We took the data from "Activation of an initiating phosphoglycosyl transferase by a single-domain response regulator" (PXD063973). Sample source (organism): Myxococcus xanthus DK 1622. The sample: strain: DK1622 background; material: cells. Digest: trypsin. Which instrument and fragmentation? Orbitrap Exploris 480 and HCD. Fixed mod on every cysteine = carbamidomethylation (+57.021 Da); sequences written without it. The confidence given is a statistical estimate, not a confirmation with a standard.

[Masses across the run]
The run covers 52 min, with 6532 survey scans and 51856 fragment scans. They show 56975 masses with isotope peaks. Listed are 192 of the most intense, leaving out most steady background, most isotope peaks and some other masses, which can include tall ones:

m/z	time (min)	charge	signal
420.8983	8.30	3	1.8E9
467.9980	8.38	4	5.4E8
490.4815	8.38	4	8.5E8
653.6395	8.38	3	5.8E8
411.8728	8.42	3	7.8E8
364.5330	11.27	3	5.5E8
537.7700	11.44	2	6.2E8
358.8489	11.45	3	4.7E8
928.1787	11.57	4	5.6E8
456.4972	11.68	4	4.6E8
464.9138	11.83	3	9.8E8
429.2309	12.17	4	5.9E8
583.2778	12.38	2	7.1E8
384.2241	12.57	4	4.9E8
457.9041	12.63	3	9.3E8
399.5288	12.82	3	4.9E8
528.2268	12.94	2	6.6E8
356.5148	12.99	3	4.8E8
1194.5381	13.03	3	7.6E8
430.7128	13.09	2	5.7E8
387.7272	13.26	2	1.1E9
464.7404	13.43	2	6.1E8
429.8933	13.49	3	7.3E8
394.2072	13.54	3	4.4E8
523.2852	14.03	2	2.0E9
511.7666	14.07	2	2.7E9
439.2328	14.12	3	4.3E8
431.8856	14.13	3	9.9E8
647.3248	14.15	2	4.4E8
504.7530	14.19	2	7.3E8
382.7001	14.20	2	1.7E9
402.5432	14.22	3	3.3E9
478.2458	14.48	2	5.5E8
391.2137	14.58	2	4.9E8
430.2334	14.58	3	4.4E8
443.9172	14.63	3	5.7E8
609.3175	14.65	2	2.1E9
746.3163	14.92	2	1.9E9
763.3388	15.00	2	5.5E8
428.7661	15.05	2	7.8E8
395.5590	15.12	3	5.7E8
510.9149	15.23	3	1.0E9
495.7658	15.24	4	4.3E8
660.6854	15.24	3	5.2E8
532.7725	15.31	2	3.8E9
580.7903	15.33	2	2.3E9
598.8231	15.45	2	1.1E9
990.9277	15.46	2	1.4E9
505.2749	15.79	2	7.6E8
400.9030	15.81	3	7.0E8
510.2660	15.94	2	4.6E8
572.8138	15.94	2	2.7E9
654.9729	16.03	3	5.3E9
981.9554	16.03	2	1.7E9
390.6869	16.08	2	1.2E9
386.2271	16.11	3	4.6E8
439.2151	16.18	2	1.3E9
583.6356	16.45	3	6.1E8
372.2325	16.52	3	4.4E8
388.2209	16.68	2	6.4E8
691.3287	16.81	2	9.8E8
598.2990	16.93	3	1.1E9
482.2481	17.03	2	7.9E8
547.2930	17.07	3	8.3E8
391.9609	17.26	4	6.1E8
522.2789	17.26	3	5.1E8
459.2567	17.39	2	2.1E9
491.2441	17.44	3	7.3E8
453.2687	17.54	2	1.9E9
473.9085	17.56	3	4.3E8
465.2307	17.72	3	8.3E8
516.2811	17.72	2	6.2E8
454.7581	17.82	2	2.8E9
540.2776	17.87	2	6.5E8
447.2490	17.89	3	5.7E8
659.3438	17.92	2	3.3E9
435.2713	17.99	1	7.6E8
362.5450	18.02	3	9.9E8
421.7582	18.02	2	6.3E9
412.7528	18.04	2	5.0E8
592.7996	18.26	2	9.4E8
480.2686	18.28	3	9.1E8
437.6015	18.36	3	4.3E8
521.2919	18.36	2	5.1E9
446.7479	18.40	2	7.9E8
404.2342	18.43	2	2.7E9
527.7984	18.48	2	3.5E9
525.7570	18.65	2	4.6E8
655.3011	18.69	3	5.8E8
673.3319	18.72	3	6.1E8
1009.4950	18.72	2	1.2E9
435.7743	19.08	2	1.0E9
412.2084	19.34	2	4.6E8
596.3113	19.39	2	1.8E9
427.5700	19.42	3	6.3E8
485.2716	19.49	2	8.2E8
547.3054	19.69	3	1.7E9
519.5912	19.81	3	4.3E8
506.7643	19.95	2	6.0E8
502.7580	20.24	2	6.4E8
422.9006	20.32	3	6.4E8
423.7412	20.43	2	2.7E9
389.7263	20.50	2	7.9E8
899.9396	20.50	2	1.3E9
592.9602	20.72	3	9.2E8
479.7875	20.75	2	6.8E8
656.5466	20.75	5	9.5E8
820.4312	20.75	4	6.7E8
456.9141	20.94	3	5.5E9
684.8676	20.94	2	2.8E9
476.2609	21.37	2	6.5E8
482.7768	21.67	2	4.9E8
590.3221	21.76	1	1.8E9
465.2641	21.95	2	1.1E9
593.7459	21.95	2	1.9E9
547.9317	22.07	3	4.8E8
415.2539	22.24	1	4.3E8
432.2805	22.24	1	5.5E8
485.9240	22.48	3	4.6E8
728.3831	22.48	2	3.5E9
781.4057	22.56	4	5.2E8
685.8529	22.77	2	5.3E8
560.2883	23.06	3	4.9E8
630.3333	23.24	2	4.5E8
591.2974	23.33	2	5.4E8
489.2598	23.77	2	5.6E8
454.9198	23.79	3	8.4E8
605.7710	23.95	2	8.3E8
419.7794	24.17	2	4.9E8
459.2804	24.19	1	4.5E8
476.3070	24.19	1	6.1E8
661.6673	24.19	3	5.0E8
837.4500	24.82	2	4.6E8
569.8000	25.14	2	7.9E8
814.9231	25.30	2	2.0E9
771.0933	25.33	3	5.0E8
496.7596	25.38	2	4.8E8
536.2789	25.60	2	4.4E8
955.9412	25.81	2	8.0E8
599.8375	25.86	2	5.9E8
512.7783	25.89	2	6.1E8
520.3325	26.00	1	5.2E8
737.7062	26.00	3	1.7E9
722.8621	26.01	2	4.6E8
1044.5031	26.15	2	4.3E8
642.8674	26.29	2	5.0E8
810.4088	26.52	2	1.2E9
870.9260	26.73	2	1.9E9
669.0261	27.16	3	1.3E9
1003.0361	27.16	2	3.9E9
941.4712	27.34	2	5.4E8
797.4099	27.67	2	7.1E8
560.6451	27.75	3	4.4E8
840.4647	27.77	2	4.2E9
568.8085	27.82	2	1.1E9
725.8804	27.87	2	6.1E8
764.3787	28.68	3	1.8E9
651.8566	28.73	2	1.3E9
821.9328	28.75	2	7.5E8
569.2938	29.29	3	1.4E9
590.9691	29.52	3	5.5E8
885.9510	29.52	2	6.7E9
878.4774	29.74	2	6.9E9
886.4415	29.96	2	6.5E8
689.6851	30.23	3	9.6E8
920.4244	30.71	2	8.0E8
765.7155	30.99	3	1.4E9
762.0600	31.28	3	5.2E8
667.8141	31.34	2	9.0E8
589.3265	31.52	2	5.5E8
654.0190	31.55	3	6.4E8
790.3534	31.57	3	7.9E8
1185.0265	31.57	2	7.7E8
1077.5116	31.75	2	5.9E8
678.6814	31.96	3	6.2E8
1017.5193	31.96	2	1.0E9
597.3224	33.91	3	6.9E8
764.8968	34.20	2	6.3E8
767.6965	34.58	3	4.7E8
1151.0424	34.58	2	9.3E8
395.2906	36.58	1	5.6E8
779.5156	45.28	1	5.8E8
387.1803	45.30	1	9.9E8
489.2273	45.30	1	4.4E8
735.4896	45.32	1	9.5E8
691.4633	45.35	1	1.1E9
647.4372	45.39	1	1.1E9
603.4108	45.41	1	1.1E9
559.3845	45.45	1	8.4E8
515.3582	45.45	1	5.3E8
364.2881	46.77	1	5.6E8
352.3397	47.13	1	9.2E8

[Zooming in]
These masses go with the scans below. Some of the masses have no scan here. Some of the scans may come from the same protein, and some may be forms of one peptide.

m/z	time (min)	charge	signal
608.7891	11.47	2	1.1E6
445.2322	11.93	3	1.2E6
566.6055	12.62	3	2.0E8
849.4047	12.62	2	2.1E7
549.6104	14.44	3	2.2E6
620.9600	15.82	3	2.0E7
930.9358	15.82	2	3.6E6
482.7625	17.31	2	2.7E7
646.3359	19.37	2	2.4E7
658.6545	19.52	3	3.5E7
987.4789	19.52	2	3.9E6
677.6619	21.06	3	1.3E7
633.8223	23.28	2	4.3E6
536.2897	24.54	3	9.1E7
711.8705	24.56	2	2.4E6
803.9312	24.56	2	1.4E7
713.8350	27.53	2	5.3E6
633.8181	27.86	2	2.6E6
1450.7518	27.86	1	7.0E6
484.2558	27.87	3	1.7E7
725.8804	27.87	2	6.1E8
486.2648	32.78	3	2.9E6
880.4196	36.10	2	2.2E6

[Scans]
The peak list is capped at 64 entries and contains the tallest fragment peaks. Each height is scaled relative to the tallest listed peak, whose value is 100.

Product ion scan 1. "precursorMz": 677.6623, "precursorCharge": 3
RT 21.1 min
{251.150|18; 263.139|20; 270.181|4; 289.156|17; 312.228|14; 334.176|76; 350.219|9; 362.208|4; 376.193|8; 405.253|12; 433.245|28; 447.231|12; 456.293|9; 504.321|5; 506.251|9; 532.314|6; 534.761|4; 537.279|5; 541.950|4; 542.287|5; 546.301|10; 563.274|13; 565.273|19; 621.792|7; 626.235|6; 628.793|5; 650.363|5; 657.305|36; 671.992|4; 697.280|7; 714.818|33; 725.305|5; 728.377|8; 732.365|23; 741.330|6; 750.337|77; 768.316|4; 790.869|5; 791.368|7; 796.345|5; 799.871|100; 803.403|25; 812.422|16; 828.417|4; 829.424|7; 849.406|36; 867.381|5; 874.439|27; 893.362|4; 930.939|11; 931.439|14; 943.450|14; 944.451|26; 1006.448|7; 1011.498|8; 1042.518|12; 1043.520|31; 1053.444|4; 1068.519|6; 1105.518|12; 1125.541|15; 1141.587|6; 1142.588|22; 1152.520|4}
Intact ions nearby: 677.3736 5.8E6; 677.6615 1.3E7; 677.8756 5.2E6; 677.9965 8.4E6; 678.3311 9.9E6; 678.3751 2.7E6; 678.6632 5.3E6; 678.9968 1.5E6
Peptide candidates:
#1 GLYVVADGMGGHAAGEVASNR: 0.99
Protein: Protein phosphatase/cyclic nucleotide-binding domain protein (MXAN_4398, Q1D452)
Peak annotations: 376.193 is y3, 447.231 is y4, 546.301 is y5, 732.365 is y7, 803.403 is y8, 874.439 is y9, 1011.498 is y10, 506.251 is y10++, 1068.519 is y11, 534.761 is y11++, 1125.541 is y12, 563.274 is y12++, 628.793 is y13++, 657.305 is y14++, 714.818 is y15++, 750.337 is y16++, 799.871 is y17++, 849.406 is y18++, 930.939 is y19++, 334.176 is b3, 433.245 is b4, 532.314 is b5, 741.330 is y16-H2O++, 790.869 is y17-H2O++, 405.253 is a4, 504.321 is a5, 671.992 is parent-NH3+++, 263.139 is int. YV, 270.181 is int. VVA, 362.208 is int. YVV, 791.368 is y17-H2O++ isotope, 931.439 is y19++ isotope

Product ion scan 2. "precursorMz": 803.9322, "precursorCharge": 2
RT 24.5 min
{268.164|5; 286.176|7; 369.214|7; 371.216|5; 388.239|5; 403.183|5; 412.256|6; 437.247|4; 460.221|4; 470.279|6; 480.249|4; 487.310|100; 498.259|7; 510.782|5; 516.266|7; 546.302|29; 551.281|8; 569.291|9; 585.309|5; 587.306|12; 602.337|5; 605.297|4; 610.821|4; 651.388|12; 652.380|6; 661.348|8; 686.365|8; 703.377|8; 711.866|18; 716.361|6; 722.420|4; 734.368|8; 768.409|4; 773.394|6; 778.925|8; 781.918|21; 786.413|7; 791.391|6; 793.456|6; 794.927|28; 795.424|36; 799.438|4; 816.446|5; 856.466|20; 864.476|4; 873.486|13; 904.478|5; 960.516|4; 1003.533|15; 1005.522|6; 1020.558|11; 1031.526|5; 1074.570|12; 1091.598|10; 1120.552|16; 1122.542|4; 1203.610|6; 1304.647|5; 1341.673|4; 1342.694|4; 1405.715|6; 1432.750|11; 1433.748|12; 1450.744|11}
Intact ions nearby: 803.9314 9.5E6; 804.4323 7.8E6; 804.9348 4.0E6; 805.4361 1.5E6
Peptide candidates:
#1 ALTTEAFGLTDVGRR: 0.99
Protein: Protein phosphatase/cyclic nucleotide-binding domain protein (MXAN_4398, Q1D452)
Peak annotations: 388.239 is y3, 487.310 is y4, 602.337 is y5, 703.377 is y6, 873.486 is y8, 437.247 is y8++, 1020.558 is y9, 510.782 is y9++, 1091.598 is y10, 546.302 is y10++, 610.821 is y11++, 661.348 is y12++, 711.866 is y13++, 768.409 is y14++, 286.176 is b3, 516.266 is b5, 587.306 is b6, 734.368 is b7, 791.391 is b8, 904.478 is b9, 1005.522 is b10, 1120.552 is b11, 1432.750 is b14, 371.216 is y3-NH3, 470.279 is y4-NH3, 585.309 is y5-NH3, 686.365 is y6-NH3, 799.438 is y7-NH3, 856.466 is y8-NH3, 1003.533 is y9-NH3, 1074.570 is y10-NH3, 1203.610 is y11-NH3, 1304.647 is y12-NH3, 1405.715 is y13-NH3, 268.164 is b3-H2O, 369.214 is b4-H2O, 498.259 is b5-H2O, 569.291 is b6-H2O, 716.361 is b7-H2O, 773.394 is b8-H2O, 794.927 is parent-H2O++, 795.424 is parent-NH3++, 403.183 is int. TTEA, 1433.748 is b14 isotope

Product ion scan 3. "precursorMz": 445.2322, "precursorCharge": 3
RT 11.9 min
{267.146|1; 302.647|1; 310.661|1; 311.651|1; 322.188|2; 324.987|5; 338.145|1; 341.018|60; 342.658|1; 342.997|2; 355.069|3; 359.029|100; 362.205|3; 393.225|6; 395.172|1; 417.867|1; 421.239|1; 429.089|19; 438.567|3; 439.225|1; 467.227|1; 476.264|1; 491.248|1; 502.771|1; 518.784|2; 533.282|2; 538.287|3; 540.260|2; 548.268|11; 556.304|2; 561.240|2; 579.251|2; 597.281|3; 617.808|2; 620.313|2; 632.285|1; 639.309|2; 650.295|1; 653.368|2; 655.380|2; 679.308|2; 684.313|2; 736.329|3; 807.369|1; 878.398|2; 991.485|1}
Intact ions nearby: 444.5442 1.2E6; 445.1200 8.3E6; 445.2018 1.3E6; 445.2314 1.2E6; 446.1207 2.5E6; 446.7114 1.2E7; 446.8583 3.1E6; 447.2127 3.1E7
Peptide candidates:
#1 VDKLAAGMGEGSAK: 0.90
Protein: DNA polymerase III subunit gamma/tau (dnaX, Q1DAZ7)
Peak annotations: 362.205 is y4, 491.248 is y5, 548.268 is y6, 679.308 is y7, 736.329 is y8, 807.369 is y9, 878.398 is y10, 991.485 is y11, 617.808 is y13++, 655.380 is b7, 439.225 is parent-H2O+++
Looks chimeric with: AEHGPSASGM[+15.9949]AFR [z=3] - 322.188 is y2, 338.145 is b3, 393.225 is y3, 540.260 is y4, 579.251 is b6, 597.281 is y5, 684.313 is y6

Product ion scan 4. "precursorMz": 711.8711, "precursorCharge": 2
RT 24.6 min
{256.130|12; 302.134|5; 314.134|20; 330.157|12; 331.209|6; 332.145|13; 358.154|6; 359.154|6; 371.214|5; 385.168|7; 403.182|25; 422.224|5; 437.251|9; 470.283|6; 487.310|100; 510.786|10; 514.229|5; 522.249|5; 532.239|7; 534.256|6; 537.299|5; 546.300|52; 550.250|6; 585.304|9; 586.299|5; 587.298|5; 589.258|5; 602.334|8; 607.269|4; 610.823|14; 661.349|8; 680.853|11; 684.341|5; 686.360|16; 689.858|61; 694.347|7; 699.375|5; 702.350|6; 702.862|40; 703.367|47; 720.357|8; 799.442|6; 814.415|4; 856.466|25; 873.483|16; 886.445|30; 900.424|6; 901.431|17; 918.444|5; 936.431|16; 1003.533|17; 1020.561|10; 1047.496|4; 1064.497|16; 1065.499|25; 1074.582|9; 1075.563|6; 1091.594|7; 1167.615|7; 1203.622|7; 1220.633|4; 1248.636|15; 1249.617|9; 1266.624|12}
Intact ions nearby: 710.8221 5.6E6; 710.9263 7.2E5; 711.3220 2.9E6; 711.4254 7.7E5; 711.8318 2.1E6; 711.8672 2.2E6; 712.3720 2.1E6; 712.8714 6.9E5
Compared with scan 2, this peptide measures about 184.12 Da lighter. The two peak together, so the shorter may have broken off the longer in the ion source. The peaks in common include scan 2's y8, y8++, y9, y9++, y10, y10++, y11++ and y12++. Moved by the same mass: scan 2's b5 to 332.145 (b3 here), b6 to 403.182 (b4 here), b7 to 550.250 (b5 here), b8 to 607.269 (b6 here), b9 to 720.357 (b7 here).
Peptide candidates:
#1 TTEAFGLTDVGRR: 0.99
Protein: Protein phosphatase/cyclic nucleotide-binding domain protein (MXAN_4398, Q1D452)
Peak annotations: 487.310 is y4, 602.334 is y5, 873.483 is y8, 437.251 is y8++, 1020.561 is y9, 510.786 is y9++, 1091.594 is y10, 546.300 is y10++, 1220.633 is y11, 610.823 is y11++, 661.349 is y12++, 332.145 is b3, 403.182 is b4, 550.250 is b5, 607.269 is b6, 720.357 is b7, 936.431 is b9, 1248.636 is b12, 371.214 is y3-NH3, 470.283 is y4-NH3, 585.304 is y5-NH3, 686.360 is y6-NH3, 799.442 is y7-NH3, 856.466 is y8-NH3, 1003.533 is y9-NH3, 1074.582 is y10-NH3, 537.299 is y10-H2O++, 1203.622 is y11-NH3, 314.134 is b3-H2O, 385.168 is b4-H2O, 532.239 is b5-H2O, 589.258 is b6-H2O, 702.350 is b7-H2O, 702.862 is parent-H2O++, 703.367 is parent-NH3++, 302.134 is int. TEA

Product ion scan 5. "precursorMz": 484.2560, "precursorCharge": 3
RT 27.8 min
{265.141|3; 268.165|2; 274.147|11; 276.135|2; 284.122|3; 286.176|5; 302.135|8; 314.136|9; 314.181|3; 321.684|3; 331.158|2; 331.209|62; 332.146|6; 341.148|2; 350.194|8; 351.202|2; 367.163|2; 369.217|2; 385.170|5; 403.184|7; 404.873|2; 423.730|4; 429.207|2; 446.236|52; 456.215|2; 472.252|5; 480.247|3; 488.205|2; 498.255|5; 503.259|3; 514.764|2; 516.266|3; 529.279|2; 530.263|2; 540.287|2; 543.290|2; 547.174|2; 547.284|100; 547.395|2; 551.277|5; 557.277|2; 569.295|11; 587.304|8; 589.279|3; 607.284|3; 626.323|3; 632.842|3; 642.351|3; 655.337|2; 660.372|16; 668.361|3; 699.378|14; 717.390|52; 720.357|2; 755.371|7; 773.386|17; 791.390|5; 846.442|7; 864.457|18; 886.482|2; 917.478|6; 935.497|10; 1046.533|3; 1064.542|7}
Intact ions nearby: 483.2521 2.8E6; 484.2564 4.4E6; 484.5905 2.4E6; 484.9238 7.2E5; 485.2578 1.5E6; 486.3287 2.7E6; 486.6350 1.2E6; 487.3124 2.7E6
Relative to scan 2, this peptide measures about 156.10 Da lighter. Shared peaks include scan 2's b3, b5, b6 and b8. Shifted by that mass: scan 2's y4 to 331.209 (y3 here), y5 to 446.236 (y4 here), y6 to 547.284 (y5 here), y8 to 717.390 (y7 here), y9 to 864.457 (y8 here).
Peptide candidates:
#1 ALTTEAFGLTDVGR: 0.99
Protein: Protein phosphatase/cyclic nucleotide-binding domain protein (MXAN_4398, Q1D452)
Peak annotations: 331.209 is y3, 446.236 is y4, 547.284 is y5, 274.147 is y5++, 660.372 is y6, 717.390 is y7, 864.457 is y8, 935.497 is y9, 1064.542 is y10, 286.176 is b3, 516.266 is b5, 587.304 is b6, 791.390 is b8, 314.181 is y3-NH3, 429.207 is y4-NH3, 529.279 is y5-H2O, 530.263 is y5-NH3, 265.141 is y5-H2O++, 642.351 is y6-H2O, 321.684 is y6-H2O++, 699.378 is y7-H2O, 350.194 is y7-H2O++, 846.442 is y8-H2O, 423.730 is y8-H2O++, 917.478 is y9-H2O, 1046.533 is y10-H2O, 268.165 is b3-H2O, 369.217 is b4-H2O, 498.255 is b5-H2O, 569.295 is b6-H2O, 773.386 is b8-H2O, 276.135 is int. AFG, 284.122 is int. TEA-H2O, 302.135 is int. TEA, 314.136 is int. TTE-H2O, 332.146 is int. TTE, 403.184 is int. TTEA

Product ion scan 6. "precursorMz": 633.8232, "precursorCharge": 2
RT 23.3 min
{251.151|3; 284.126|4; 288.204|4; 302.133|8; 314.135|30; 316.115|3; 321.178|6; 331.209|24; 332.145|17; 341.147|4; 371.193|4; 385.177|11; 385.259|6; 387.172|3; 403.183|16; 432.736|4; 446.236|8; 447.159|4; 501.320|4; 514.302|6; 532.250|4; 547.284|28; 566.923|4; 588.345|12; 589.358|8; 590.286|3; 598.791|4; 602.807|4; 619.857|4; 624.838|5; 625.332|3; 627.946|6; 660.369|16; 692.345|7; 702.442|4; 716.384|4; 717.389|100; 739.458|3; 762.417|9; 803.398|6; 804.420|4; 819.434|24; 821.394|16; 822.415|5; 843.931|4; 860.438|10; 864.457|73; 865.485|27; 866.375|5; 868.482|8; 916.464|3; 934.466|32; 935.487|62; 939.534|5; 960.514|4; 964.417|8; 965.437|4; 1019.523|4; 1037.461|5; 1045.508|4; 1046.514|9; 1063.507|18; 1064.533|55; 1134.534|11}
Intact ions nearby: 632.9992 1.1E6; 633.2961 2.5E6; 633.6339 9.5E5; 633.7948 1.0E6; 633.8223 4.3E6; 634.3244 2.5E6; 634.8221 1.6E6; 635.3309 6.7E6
Against scan 4, the neutral mass is about 156.10 Da lighter. Recurring here: that scan's b3 and b4. Moved by the same mass, divided by the ion's charge: that scan's y4 to 331.209 (y3 here), y5 to 446.236 (y4 here), y8 to 717.389 (y7 here), y9 to 864.457 (y8 here), y9++ to 432.736 (y8++ here).
Peptide candidates:
#1 TTEAFGLTDVGR: 0.90
Protein: Protein phosphatase/cyclic nucleotide-binding domain protein (MXAN_4398, Q1D452)
Peak annotations: 331.209 is y3, 446.236 is y4, 547.284 is y5, 660.369 is y6, 717.389 is y7, 864.457 is y8, 432.736 is y8++, 935.487 is y9, 1064.533 is y10, 332.145 is b3, 403.183 is b4, 314.135 is b3-H2O, 803.398 is b8-H2O, 284.126 is int. TEA-H2O, 302.133 is int. TEA

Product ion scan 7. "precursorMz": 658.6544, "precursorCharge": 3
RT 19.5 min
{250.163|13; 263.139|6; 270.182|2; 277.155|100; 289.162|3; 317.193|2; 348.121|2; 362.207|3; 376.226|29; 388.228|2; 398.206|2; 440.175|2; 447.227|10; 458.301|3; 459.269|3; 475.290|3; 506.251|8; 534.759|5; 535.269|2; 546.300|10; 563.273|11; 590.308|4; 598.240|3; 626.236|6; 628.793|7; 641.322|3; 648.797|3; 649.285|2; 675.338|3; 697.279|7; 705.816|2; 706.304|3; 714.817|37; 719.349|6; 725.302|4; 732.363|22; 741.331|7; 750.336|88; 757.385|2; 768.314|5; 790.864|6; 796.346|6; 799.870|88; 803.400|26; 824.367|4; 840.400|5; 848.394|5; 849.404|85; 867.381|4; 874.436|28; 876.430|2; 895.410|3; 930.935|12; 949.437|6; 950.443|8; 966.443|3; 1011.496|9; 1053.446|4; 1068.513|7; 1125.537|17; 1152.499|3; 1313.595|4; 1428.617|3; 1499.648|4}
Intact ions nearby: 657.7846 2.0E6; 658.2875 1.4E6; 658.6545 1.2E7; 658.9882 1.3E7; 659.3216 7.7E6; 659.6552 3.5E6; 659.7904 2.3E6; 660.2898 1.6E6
Relative to scan 1, this peptide measures about 57.02 Da lighter. The peaks in common include scan 1's y11, y11++, y12, y12++, y13++, y15++, y16++ and y19++. Moved by the same mass: scan 1's b3 to 277.155 (b2 here), b4 to 376.226 (b3 here), b5 to 475.290 (b4 here).
Peptide candidates:
#1 LYVVADGMGGHAAGEVASNR: 0.99
Protein: Protein phosphatase/cyclic nucleotide-binding domain protein (MXAN_4398, Q1D452)
Peak annotations: 289.162 is y2, 447.227 is y4, 546.300 is y5, 675.338 is y6, 732.363 is y7, 803.400 is y8, 874.436 is y9, 1011.496 is y10, 506.251 is y10++, 1068.513 is y11, 534.759 is y11++, 1125.537 is y12, 563.273 is y12++, 628.793 is y13++, 1313.595 is y14, 1428.617 is y15, 714.817 is y15++, 750.336 is y16++, 930.935 is y19++, 277.155 is b2, 376.226 is b3, 475.290 is b4, 706.304 is y15-NH3++, 741.331 is y16-H2O++, 790.864 is y17-H2O++, 840.400 is y18-H2O++, 263.139 is int. YV, 270.182 is int. VVA, 362.207 is int. YVV

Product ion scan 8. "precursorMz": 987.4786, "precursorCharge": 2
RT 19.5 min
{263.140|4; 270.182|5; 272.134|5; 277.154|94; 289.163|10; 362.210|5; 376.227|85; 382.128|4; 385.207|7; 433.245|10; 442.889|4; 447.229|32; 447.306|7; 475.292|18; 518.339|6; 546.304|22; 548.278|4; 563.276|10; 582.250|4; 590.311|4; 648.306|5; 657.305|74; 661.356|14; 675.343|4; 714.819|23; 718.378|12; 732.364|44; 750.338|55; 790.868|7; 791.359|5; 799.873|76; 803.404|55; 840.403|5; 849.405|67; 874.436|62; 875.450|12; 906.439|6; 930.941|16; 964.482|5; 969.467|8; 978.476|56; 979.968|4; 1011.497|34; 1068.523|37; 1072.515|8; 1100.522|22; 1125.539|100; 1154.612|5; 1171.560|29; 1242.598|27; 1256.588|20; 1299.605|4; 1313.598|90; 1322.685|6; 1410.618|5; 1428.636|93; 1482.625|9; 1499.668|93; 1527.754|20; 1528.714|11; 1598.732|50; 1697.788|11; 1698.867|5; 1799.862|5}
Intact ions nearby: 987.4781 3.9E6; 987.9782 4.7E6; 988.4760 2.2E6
The same neutral mass as scan 7, at another charge and at about the same time. The peaks in common include scan 7's y9, y10, y11, y12, y12++, y14, y16++ and y19++.
Peptide candidates:
#1 LYVVADGMGGHAAGEVASNR: 0.99
Protein: Protein phosphatase/cyclic nucleotide-binding domain protein (MXAN_4398, Q1D452)
Peak annotations: 289.163 is y2, 447.229 is y4, 546.304 is y5, 675.343 is y6, 732.364 is y7, 803.404 is y8, 874.436 is y9, 1011.497 is y10, 1068.523 is y11, 1125.539 is y12, 563.276 is y12++, 1256.588 is y13, 1313.598 is y14, 657.305 is y14++, 1499.668 is y16, 750.338 is y16++, 1697.788 is y18, 930.941 is y19++, 277.154 is b2, 376.227 is b3, 475.292 is b4, 661.356 is b6, 718.378 is b7, 849.405 is b8, 906.439 is b9, 1100.522 is b11, 1171.560 is b12, 1242.598 is b13, 1299.605 is b14, 1428.636 is b15, 714.819 is b15++, 1527.754 is b16, 799.873 is b17++, 1799.862 is b19, 272.134 is y2-NH3, 648.306 is y14-H2O++, 1410.618 is y15-H2O, 1482.625 is y16-NH3, 791.359 is y17-NH3++, 840.403 is y18-H2O++, 790.868 is b17-H2O++, 978.476 is parent-H2O++, 263.140 is int. YV, 270.182 is int. VVA, 362.210 is int. YVV, 385.207 is int. VVAD, 433.245 is int. YVVA

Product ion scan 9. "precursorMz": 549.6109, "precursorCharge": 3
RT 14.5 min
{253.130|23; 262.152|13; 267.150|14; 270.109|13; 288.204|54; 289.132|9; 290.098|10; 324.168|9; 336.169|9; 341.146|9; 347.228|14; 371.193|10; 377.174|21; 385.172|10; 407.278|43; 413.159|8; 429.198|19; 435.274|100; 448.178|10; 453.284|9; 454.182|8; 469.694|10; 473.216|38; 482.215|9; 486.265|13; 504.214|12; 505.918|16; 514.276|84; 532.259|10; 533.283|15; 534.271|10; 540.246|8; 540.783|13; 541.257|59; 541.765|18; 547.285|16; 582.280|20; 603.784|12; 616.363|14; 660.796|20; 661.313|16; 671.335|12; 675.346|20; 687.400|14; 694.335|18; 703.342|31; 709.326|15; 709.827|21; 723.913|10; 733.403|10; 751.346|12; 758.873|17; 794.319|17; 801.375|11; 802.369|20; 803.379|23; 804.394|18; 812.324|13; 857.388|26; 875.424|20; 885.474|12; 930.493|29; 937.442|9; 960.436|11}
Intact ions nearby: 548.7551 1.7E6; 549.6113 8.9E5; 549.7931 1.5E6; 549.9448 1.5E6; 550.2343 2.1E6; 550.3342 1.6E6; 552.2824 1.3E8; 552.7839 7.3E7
Peptide candidates:
#1 LQEICKAEGAGISDR: 0.99
Protein: DNA polymerase III subunit gamma/tau (dnaX, Q1DAZ7)
Peak annotations: 547.285 is y5, 675.346 is y7, 804.394 is y8, 875.424 is y9, 582.280 is y11++, 703.342 is y13++, 371.193 is b3, 694.335 is y13-H2O++, 541.765 is b10-H2O++

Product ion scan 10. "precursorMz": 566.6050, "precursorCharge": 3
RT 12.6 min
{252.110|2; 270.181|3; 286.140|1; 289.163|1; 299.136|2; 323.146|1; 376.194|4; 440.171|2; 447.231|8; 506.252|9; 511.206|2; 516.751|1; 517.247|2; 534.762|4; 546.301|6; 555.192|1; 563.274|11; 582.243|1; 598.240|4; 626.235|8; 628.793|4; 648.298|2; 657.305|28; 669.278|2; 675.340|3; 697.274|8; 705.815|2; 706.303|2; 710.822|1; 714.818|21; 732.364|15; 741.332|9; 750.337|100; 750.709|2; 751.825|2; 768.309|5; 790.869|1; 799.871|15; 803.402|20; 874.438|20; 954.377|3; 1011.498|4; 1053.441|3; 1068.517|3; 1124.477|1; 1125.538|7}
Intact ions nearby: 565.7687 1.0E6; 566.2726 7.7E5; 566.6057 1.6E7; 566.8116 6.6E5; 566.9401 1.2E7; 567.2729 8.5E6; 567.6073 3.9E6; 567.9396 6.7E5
Compared with scan 7, the neutral mass is about 276.15 Da lighter. Shared peaks include scan 7's y10++, y11, y11++, y12, y12++, y13++, y15++ and y16++.
Peptide candidates:
#1 VVADGMGGHAAGEVASNR: 0.99
Protein: Protein phosphatase/cyclic nucleotide-binding domain protein (MXAN_4398, Q1D452)
Peak annotations: 289.163 is y2, 376.194 is y3, 447.231 is y4, 546.301 is y5, 675.340 is y6, 732.364 is y7, 803.402 is y8, 874.438 is y9, 1011.498 is y10, 506.252 is y10++, 1068.517 is y11, 534.762 is y11++, 1125.538 is y12, 563.274 is y12++, 628.793 is y13++, 657.305 is y14++, 714.818 is y15++, 750.337 is y16++, 799.871 is y17++, 270.181 is b3, 648.298 is y14-H2O++, 705.815 is y15-H2O++, 706.303 is y15-NH3++, 741.332 is y16-H2O++, 790.869 is y17-H2O++, 252.110 is int. GGH, 286.140 is int. VAD, 323.146 is int. GGHA

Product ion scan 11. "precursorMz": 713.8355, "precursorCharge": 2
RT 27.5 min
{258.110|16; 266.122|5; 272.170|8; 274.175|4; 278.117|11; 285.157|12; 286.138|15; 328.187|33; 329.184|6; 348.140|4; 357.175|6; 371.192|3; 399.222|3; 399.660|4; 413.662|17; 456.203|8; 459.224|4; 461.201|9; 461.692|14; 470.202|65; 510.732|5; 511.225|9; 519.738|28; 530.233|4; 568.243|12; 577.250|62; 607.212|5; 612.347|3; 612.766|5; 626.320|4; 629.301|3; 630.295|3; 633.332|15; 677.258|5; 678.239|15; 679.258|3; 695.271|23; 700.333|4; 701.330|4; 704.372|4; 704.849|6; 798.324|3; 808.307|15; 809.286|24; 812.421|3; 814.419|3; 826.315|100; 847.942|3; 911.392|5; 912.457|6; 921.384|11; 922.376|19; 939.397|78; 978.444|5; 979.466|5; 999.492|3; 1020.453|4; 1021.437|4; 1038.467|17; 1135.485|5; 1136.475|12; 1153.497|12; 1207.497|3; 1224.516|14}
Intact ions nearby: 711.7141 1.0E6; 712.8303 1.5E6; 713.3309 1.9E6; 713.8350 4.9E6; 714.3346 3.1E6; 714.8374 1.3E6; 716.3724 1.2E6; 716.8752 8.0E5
Peptide candidates:
#1 QHNEDAMLVDAAL: 0.99
Protein: Protein phosphatase/cyclic nucleotide-binding domain protein (MXAN_4398, Q1D452)
Peak annotations: 274.175 is y3, 266.122 is b2, 695.271 is b6, 348.140 is b6++, 826.315 is b7, 413.662 is b7++, 939.397 is b8, 470.202 is b8++, 1038.467 is b9, 519.738 is b9++, 1153.497 is b10, 577.250 is b10++, 1224.516 is b11, 612.766 is b11++, 371.192 is y4-H2O, 607.212 is b5-NH3, 677.258 is b6-H2O, 678.239 is b6-NH3, 808.307 is b7-H2O, 809.286 is b7-NH3, 921.384 is b8-H2O, 922.376 is b8-NH3, 461.201 is b8-H2O++, 461.692 is b8-NH3++, 1020.453 is b9-H2O, 1021.437 is b9-NH3, 510.732 is b9-H2O++, 511.225 is b9-NH3++, 1135.485 is b10-H2O, 1136.475 is b10-NH3, 568.243 is b10-H2O++, 1207.497 is b11-NH3, 798.324 is a7, 258.110 is int. DAA, 286.138 is int. VDA, 328.187 is int. LVD, 357.175 is int. VDAA, 399.222 is int. LVDA, 459.224 is int. MLVD

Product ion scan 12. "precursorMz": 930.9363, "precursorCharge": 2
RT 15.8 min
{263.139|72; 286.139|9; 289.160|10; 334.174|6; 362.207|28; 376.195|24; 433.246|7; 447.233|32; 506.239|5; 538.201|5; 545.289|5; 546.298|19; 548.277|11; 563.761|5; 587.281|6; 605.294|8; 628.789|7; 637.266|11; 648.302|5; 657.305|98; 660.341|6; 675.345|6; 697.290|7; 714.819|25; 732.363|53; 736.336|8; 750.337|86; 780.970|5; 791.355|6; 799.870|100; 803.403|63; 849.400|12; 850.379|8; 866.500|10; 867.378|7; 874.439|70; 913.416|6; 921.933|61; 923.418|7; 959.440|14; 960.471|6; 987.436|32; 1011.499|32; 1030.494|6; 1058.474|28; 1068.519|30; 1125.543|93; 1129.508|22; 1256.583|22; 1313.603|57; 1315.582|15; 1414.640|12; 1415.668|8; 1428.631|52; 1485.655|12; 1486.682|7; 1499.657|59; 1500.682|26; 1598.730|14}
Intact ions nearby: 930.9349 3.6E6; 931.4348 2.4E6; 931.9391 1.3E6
Relative to scan 7, the neutral mass is about 113.08 Da lighter. Recurring here: that scan's y10, y11, y12, y13++, y14, y15, y15++ and y16++. Moved by the same mass: that scan's b3 to 263.139 (b2 here), b4 to 362.207 (b3 here).
Peptide candidates:
#1 YVVADGMGGHAAGEVASNR: 0.99
Protein: Protein phosphatase/cyclic nucleotide-binding domain protein (MXAN_4398, Q1D452)
Peak annotations: 289.160 is y2, 376.195 is y3, 447.233 is y4, 546.298 is y5, 675.345 is y6, 732.363 is y7, 803.403 is y8, 874.439 is y9, 1011.499 is y10, 1068.519 is y11, 1125.543 is y12, 1256.583 is y13, 628.789 is y13++, 1313.603 is y14, 657.305 is y14++, 1428.631 is y15, 714.819 is y15++, 1499.657 is y16, 750.337 is y16++, 1598.730 is y17, 799.870 is y17++, 849.400 is y18++, 263.139 is b2, 362.207 is b3, 433.246 is b4, 548.277 is b5, 605.294 is b6, 736.336 is b7, 850.379 is b9, 987.436 is b10, 1058.474 is b11, 1129.508 is b12, 1315.582 is b14, 1414.640 is b15, 648.302 is y14-H2O++, 791.355 is y17-NH3++, 587.281 is b6-H2O, 959.440 is a10, 921.933 is parent-H2O++, 286.139 is int. VAD

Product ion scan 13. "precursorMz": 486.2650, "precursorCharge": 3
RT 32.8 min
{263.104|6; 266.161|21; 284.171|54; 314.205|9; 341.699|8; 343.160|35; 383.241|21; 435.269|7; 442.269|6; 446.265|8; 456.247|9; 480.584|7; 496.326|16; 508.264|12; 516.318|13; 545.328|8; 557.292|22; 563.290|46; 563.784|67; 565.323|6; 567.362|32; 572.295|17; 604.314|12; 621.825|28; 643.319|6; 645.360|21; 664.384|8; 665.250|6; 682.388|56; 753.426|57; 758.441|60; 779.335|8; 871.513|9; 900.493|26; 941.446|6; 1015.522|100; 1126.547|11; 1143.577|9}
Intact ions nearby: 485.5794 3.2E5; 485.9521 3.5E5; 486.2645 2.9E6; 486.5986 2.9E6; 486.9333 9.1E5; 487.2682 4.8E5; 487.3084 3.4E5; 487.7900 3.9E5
Peptide candidates:
#1 TLVQDFADALVHK: 0.99
Protein: DNA polymerase III subunit gamma/tau (dnaX, Q1DAZ7)
Peak annotations: 284.171 is y2, 383.241 is y3, 496.326 is y4, 567.362 is y5, 682.388 is y6, 341.699 is y6++, 753.426 is y7, 900.493 is y8, 1015.522 is y9, 508.264 is y9++, 1143.577 is y10, 572.295 is y10++, 621.825 is y11++, 314.205 is b3, 442.269 is b4, 557.292 is b5, 266.161 is y2-H2O, 664.384 is y6-H2O, 1126.547 is y10-NH3, 563.290 is y10-H2O++, 563.784 is y10-NH3++, 480.584 is parent-NH3+++, 263.104 is int. DF, 343.160 is int. VQD, 456.247 is int. LVQD

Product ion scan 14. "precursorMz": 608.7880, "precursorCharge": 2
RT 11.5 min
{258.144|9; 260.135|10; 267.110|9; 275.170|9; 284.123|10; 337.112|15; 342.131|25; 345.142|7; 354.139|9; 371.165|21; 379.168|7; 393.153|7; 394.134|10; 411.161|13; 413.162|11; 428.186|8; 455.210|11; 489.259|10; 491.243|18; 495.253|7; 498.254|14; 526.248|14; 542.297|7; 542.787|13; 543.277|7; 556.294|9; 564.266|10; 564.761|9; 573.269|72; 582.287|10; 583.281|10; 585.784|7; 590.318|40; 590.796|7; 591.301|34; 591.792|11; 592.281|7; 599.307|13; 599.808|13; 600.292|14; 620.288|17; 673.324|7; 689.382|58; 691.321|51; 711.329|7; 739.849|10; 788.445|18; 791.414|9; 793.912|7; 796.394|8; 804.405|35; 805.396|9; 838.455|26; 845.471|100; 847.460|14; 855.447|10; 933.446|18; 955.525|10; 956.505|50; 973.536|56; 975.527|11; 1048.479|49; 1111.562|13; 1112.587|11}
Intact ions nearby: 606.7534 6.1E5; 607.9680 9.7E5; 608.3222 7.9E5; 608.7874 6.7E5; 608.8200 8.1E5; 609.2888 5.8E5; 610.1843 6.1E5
Peptide candidates:
#1 APDELAESEQK: 0.99
Protein: DNA polymerase III subunit gamma/tau (dnaX, Q1DAZ7)
Peak annotations: 275.170 is y2, 491.243 is y4, 620.288 is y5, 691.321 is y6, 804.405 is y7, 933.446 is y8, 1048.479 is y9, 573.269 is y10++, 284.123 is b3, 413.162 is b4, 526.248 is b5, 258.144 is y2-NH3, 564.266 is y10-H2O++, 564.761 is y10-NH3++, 498.254 is a5, 455.210 is int. PDEL
Looks chimeric with: NQQGVVTNEVK [z=2] - 371.165 is b3, 428.186 is b4, 689.382 is y6, 788.445 is y7, 845.471 is y8

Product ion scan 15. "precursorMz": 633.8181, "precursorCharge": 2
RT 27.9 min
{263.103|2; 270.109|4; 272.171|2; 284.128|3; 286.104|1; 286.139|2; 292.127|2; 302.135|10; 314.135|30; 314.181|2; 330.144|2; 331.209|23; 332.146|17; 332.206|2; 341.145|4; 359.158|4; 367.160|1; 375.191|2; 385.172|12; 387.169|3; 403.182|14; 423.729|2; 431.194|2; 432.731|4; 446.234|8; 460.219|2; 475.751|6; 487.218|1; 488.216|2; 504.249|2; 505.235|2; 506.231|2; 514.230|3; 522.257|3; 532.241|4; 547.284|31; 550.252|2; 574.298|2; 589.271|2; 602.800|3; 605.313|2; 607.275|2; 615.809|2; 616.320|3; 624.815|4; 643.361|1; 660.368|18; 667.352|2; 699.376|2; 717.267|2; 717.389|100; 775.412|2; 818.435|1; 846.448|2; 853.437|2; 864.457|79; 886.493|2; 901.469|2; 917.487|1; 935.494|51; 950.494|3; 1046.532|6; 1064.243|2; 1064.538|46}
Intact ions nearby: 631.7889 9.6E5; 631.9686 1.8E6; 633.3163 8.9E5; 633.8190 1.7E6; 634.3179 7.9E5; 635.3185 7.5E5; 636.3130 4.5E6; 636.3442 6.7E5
The same precursor as scan 6, but 5 min later. Recurring here: scan 6's y4, y5, y6, y7, y8, y8++, y9 and y10.
Peptide candidates:
#1 TTEAFGLTDVGR: 0.99
Protein: Protein phosphatase/cyclic nucleotide-binding domain protein (MXAN_4398, Q1D452)
Peak annotations: 331.209 is y3, 446.234 is y4, 547.284 is y5, 660.368 is y6, 717.389 is y7, 864.457 is y8, 432.731 is y8++, 935.494 is y9, 1064.538 is y10, 332.146 is b3, 403.182 is b4, 550.252 is b5, 607.275 is b6, 314.181 is y3-NH3, 699.376 is y7-H2O, 846.448 is y8-H2O, 423.729 is y8-H2O++, 917.487 is y9-H2O, 1046.532 is y10-H2O, 314.135 is b3-H2O, 385.172 is b4-H2O, 532.241 is b5-H2O, 522.257 is a5, 624.815 is parent-H2O++, 302.135 is int. TEA

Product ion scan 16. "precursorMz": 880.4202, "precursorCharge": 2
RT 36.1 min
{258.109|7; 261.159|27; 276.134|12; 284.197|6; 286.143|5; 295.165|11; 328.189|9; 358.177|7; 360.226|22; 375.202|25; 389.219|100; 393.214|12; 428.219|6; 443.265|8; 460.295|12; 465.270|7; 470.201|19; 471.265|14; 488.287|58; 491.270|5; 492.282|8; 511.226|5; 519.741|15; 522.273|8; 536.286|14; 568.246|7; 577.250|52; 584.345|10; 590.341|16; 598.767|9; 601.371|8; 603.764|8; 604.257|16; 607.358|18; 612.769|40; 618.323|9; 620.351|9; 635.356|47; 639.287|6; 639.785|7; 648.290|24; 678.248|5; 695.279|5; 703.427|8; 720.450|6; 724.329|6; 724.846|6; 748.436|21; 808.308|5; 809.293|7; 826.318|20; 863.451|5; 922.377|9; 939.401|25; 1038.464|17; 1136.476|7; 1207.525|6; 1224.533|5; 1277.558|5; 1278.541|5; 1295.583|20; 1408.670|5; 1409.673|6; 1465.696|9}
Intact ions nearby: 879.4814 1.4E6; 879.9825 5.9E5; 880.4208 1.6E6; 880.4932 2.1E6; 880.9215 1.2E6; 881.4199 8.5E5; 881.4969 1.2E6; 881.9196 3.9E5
Against scan 11, this peptide measures about 333.17 Da heavier. Shared peaks include that scan's b7, b8, b8++, b9, b9++, b10++, b11 and b11++.
Peptide candidates:
#1 QHNEDAMLVDAALGLY: 0.99
Protein: Protein phosphatase/cyclic nucleotide-binding domain protein (MXAN_4398, Q1D452)
Peak annotations: 295.165 is y2, 465.270 is y4, 695.279 is b6, 826.318 is b7, 939.401 is b8, 470.201 is b8++, 1038.464 is b9, 519.741 is b9++, 577.250 is b10++, 1224.533 is b11, 612.769 is b11++, 1295.583 is b12, 648.290 is b12++, 1408.670 is b13, 1465.696 is b14, 678.248 is b6-NH3, 808.308 is b7-H2O, 809.293 is b7-NH3, 922.377 is b8-NH3, 511.226 is b9-NH3++, 1136.476 is b10-NH3, 568.246 is b10-H2O++, 1207.525 is b11-NH3, 603.764 is b11-H2O++, 604.257 is b11-NH3++, 1277.558 is b12-H2O, 1278.541 is b12-NH3, 639.287 is b12-H2O++, 639.785 is b12-NH3++, 724.329 is b14-H2O++, 258.109 is int. DAA, 284.197 is int. LGL, 286.143 is int. VDA, 328.189 is int. LVD, 1409.673 is b13 isotope

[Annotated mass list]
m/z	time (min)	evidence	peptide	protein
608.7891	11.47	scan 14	APDELAESEQK	dnaX
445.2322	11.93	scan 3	VDKLAAGMGEGSAK	dnaX
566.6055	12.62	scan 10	VVADGMGGHAAGEVASNR	Protein phosphatase/cyclic nucleotide-binding domain protein (Q1D452)
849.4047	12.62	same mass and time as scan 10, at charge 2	VVADGMGGHAAGEVASNR	Protein phosphatase/cyclic nucleotide-binding domain protein (Q1D452)
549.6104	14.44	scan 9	LQEICKAEGAGISDR	dnaX
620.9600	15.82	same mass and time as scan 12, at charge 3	YVVADGMGGHAAGEVASNR	Protein phosphatase/cyclic nucleotide-binding domain protein (Q1D452)
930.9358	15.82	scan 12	YVVADGMGGHAAGEVASNR	Protein phosphatase/cyclic nucleotide-binding domain protein (Q1D452)
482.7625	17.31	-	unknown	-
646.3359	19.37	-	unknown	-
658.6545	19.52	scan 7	LYVVADGMGGHAAGEVASNR	Protein phosphatase/cyclic nucleotide-binding domain protein (Q1D452)
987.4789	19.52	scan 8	LYVVADGMGGHAAGEVASNR	Protein phosphatase/cyclic nucleotide-binding domain protein (Q1D452)
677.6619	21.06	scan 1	GLYVVADGMGGHAAGEVASNR	Protein phosphatase/cyclic nucleotide-binding domain protein (Q1D452)
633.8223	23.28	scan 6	TTEAFGLTDVGR	Protein phosphatase/cyclic nucleotide-binding domain protein (Q1D452)
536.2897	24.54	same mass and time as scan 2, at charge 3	ALTTEAFGLTDVGRR	Protein phosphatase/cyclic nucleotide-binding domain protein (Q1D452)
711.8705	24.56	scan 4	TTEAFGLTDVGRR	Protein phosphatase/cyclic nucleotide-binding domain protein (Q1D452)
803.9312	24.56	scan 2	ALTTEAFGLTDVGRR	Protein phosphatase/cyclic nucleotide-binding domain protein (Q1D452)
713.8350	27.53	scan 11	QHNEDAMLVDAAL	Protein phosphatase/cyclic nucleotide-binding domain protein (Q1D452)
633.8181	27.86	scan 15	TTEAFGLTDVGR	Protein phosphatase/cyclic nucleotide-binding domain protein (Q1D452)
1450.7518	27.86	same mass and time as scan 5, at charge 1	ALTTEAFGLTDVGR	Protein phosphatase/cyclic nucleotide-binding domain protein (Q1D452)
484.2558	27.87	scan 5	ALTTEAFGLTDVGR	Protein phosphatase/cyclic nucleotide-binding domain protein (Q1D452)
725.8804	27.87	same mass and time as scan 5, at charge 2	ALTTEAFGLTDVGR	Protein phosphatase/cyclic nucleotide-binding domain protein (Q1D452)
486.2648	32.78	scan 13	TLVQDFADALVHK	dnaX
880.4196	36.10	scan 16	QHNEDAMLVDAALGLY	Protein phosphatase/cyclic nucleotide-binding domain protein (Q1D452)

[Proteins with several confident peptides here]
- Scans 1, 2, 4, 5, 6, 7, 8, 10, 11, 12, 15 and 16: 10 peptides of Protein phosphatase/cyclic nucleotide-binding domain protein (MXAN_4398, Q1D452). These scans cover residues 2-16 and 18-51 of its 424 residues.
- Scans 3, 9, 13 and 14: 4 peptides of DNA polymerase III subunit gamma/tau (dnaX, Q1DAZ7). These scans cover residues 187-201, 247-259, 301-311 and 372-385 of its 402 residues.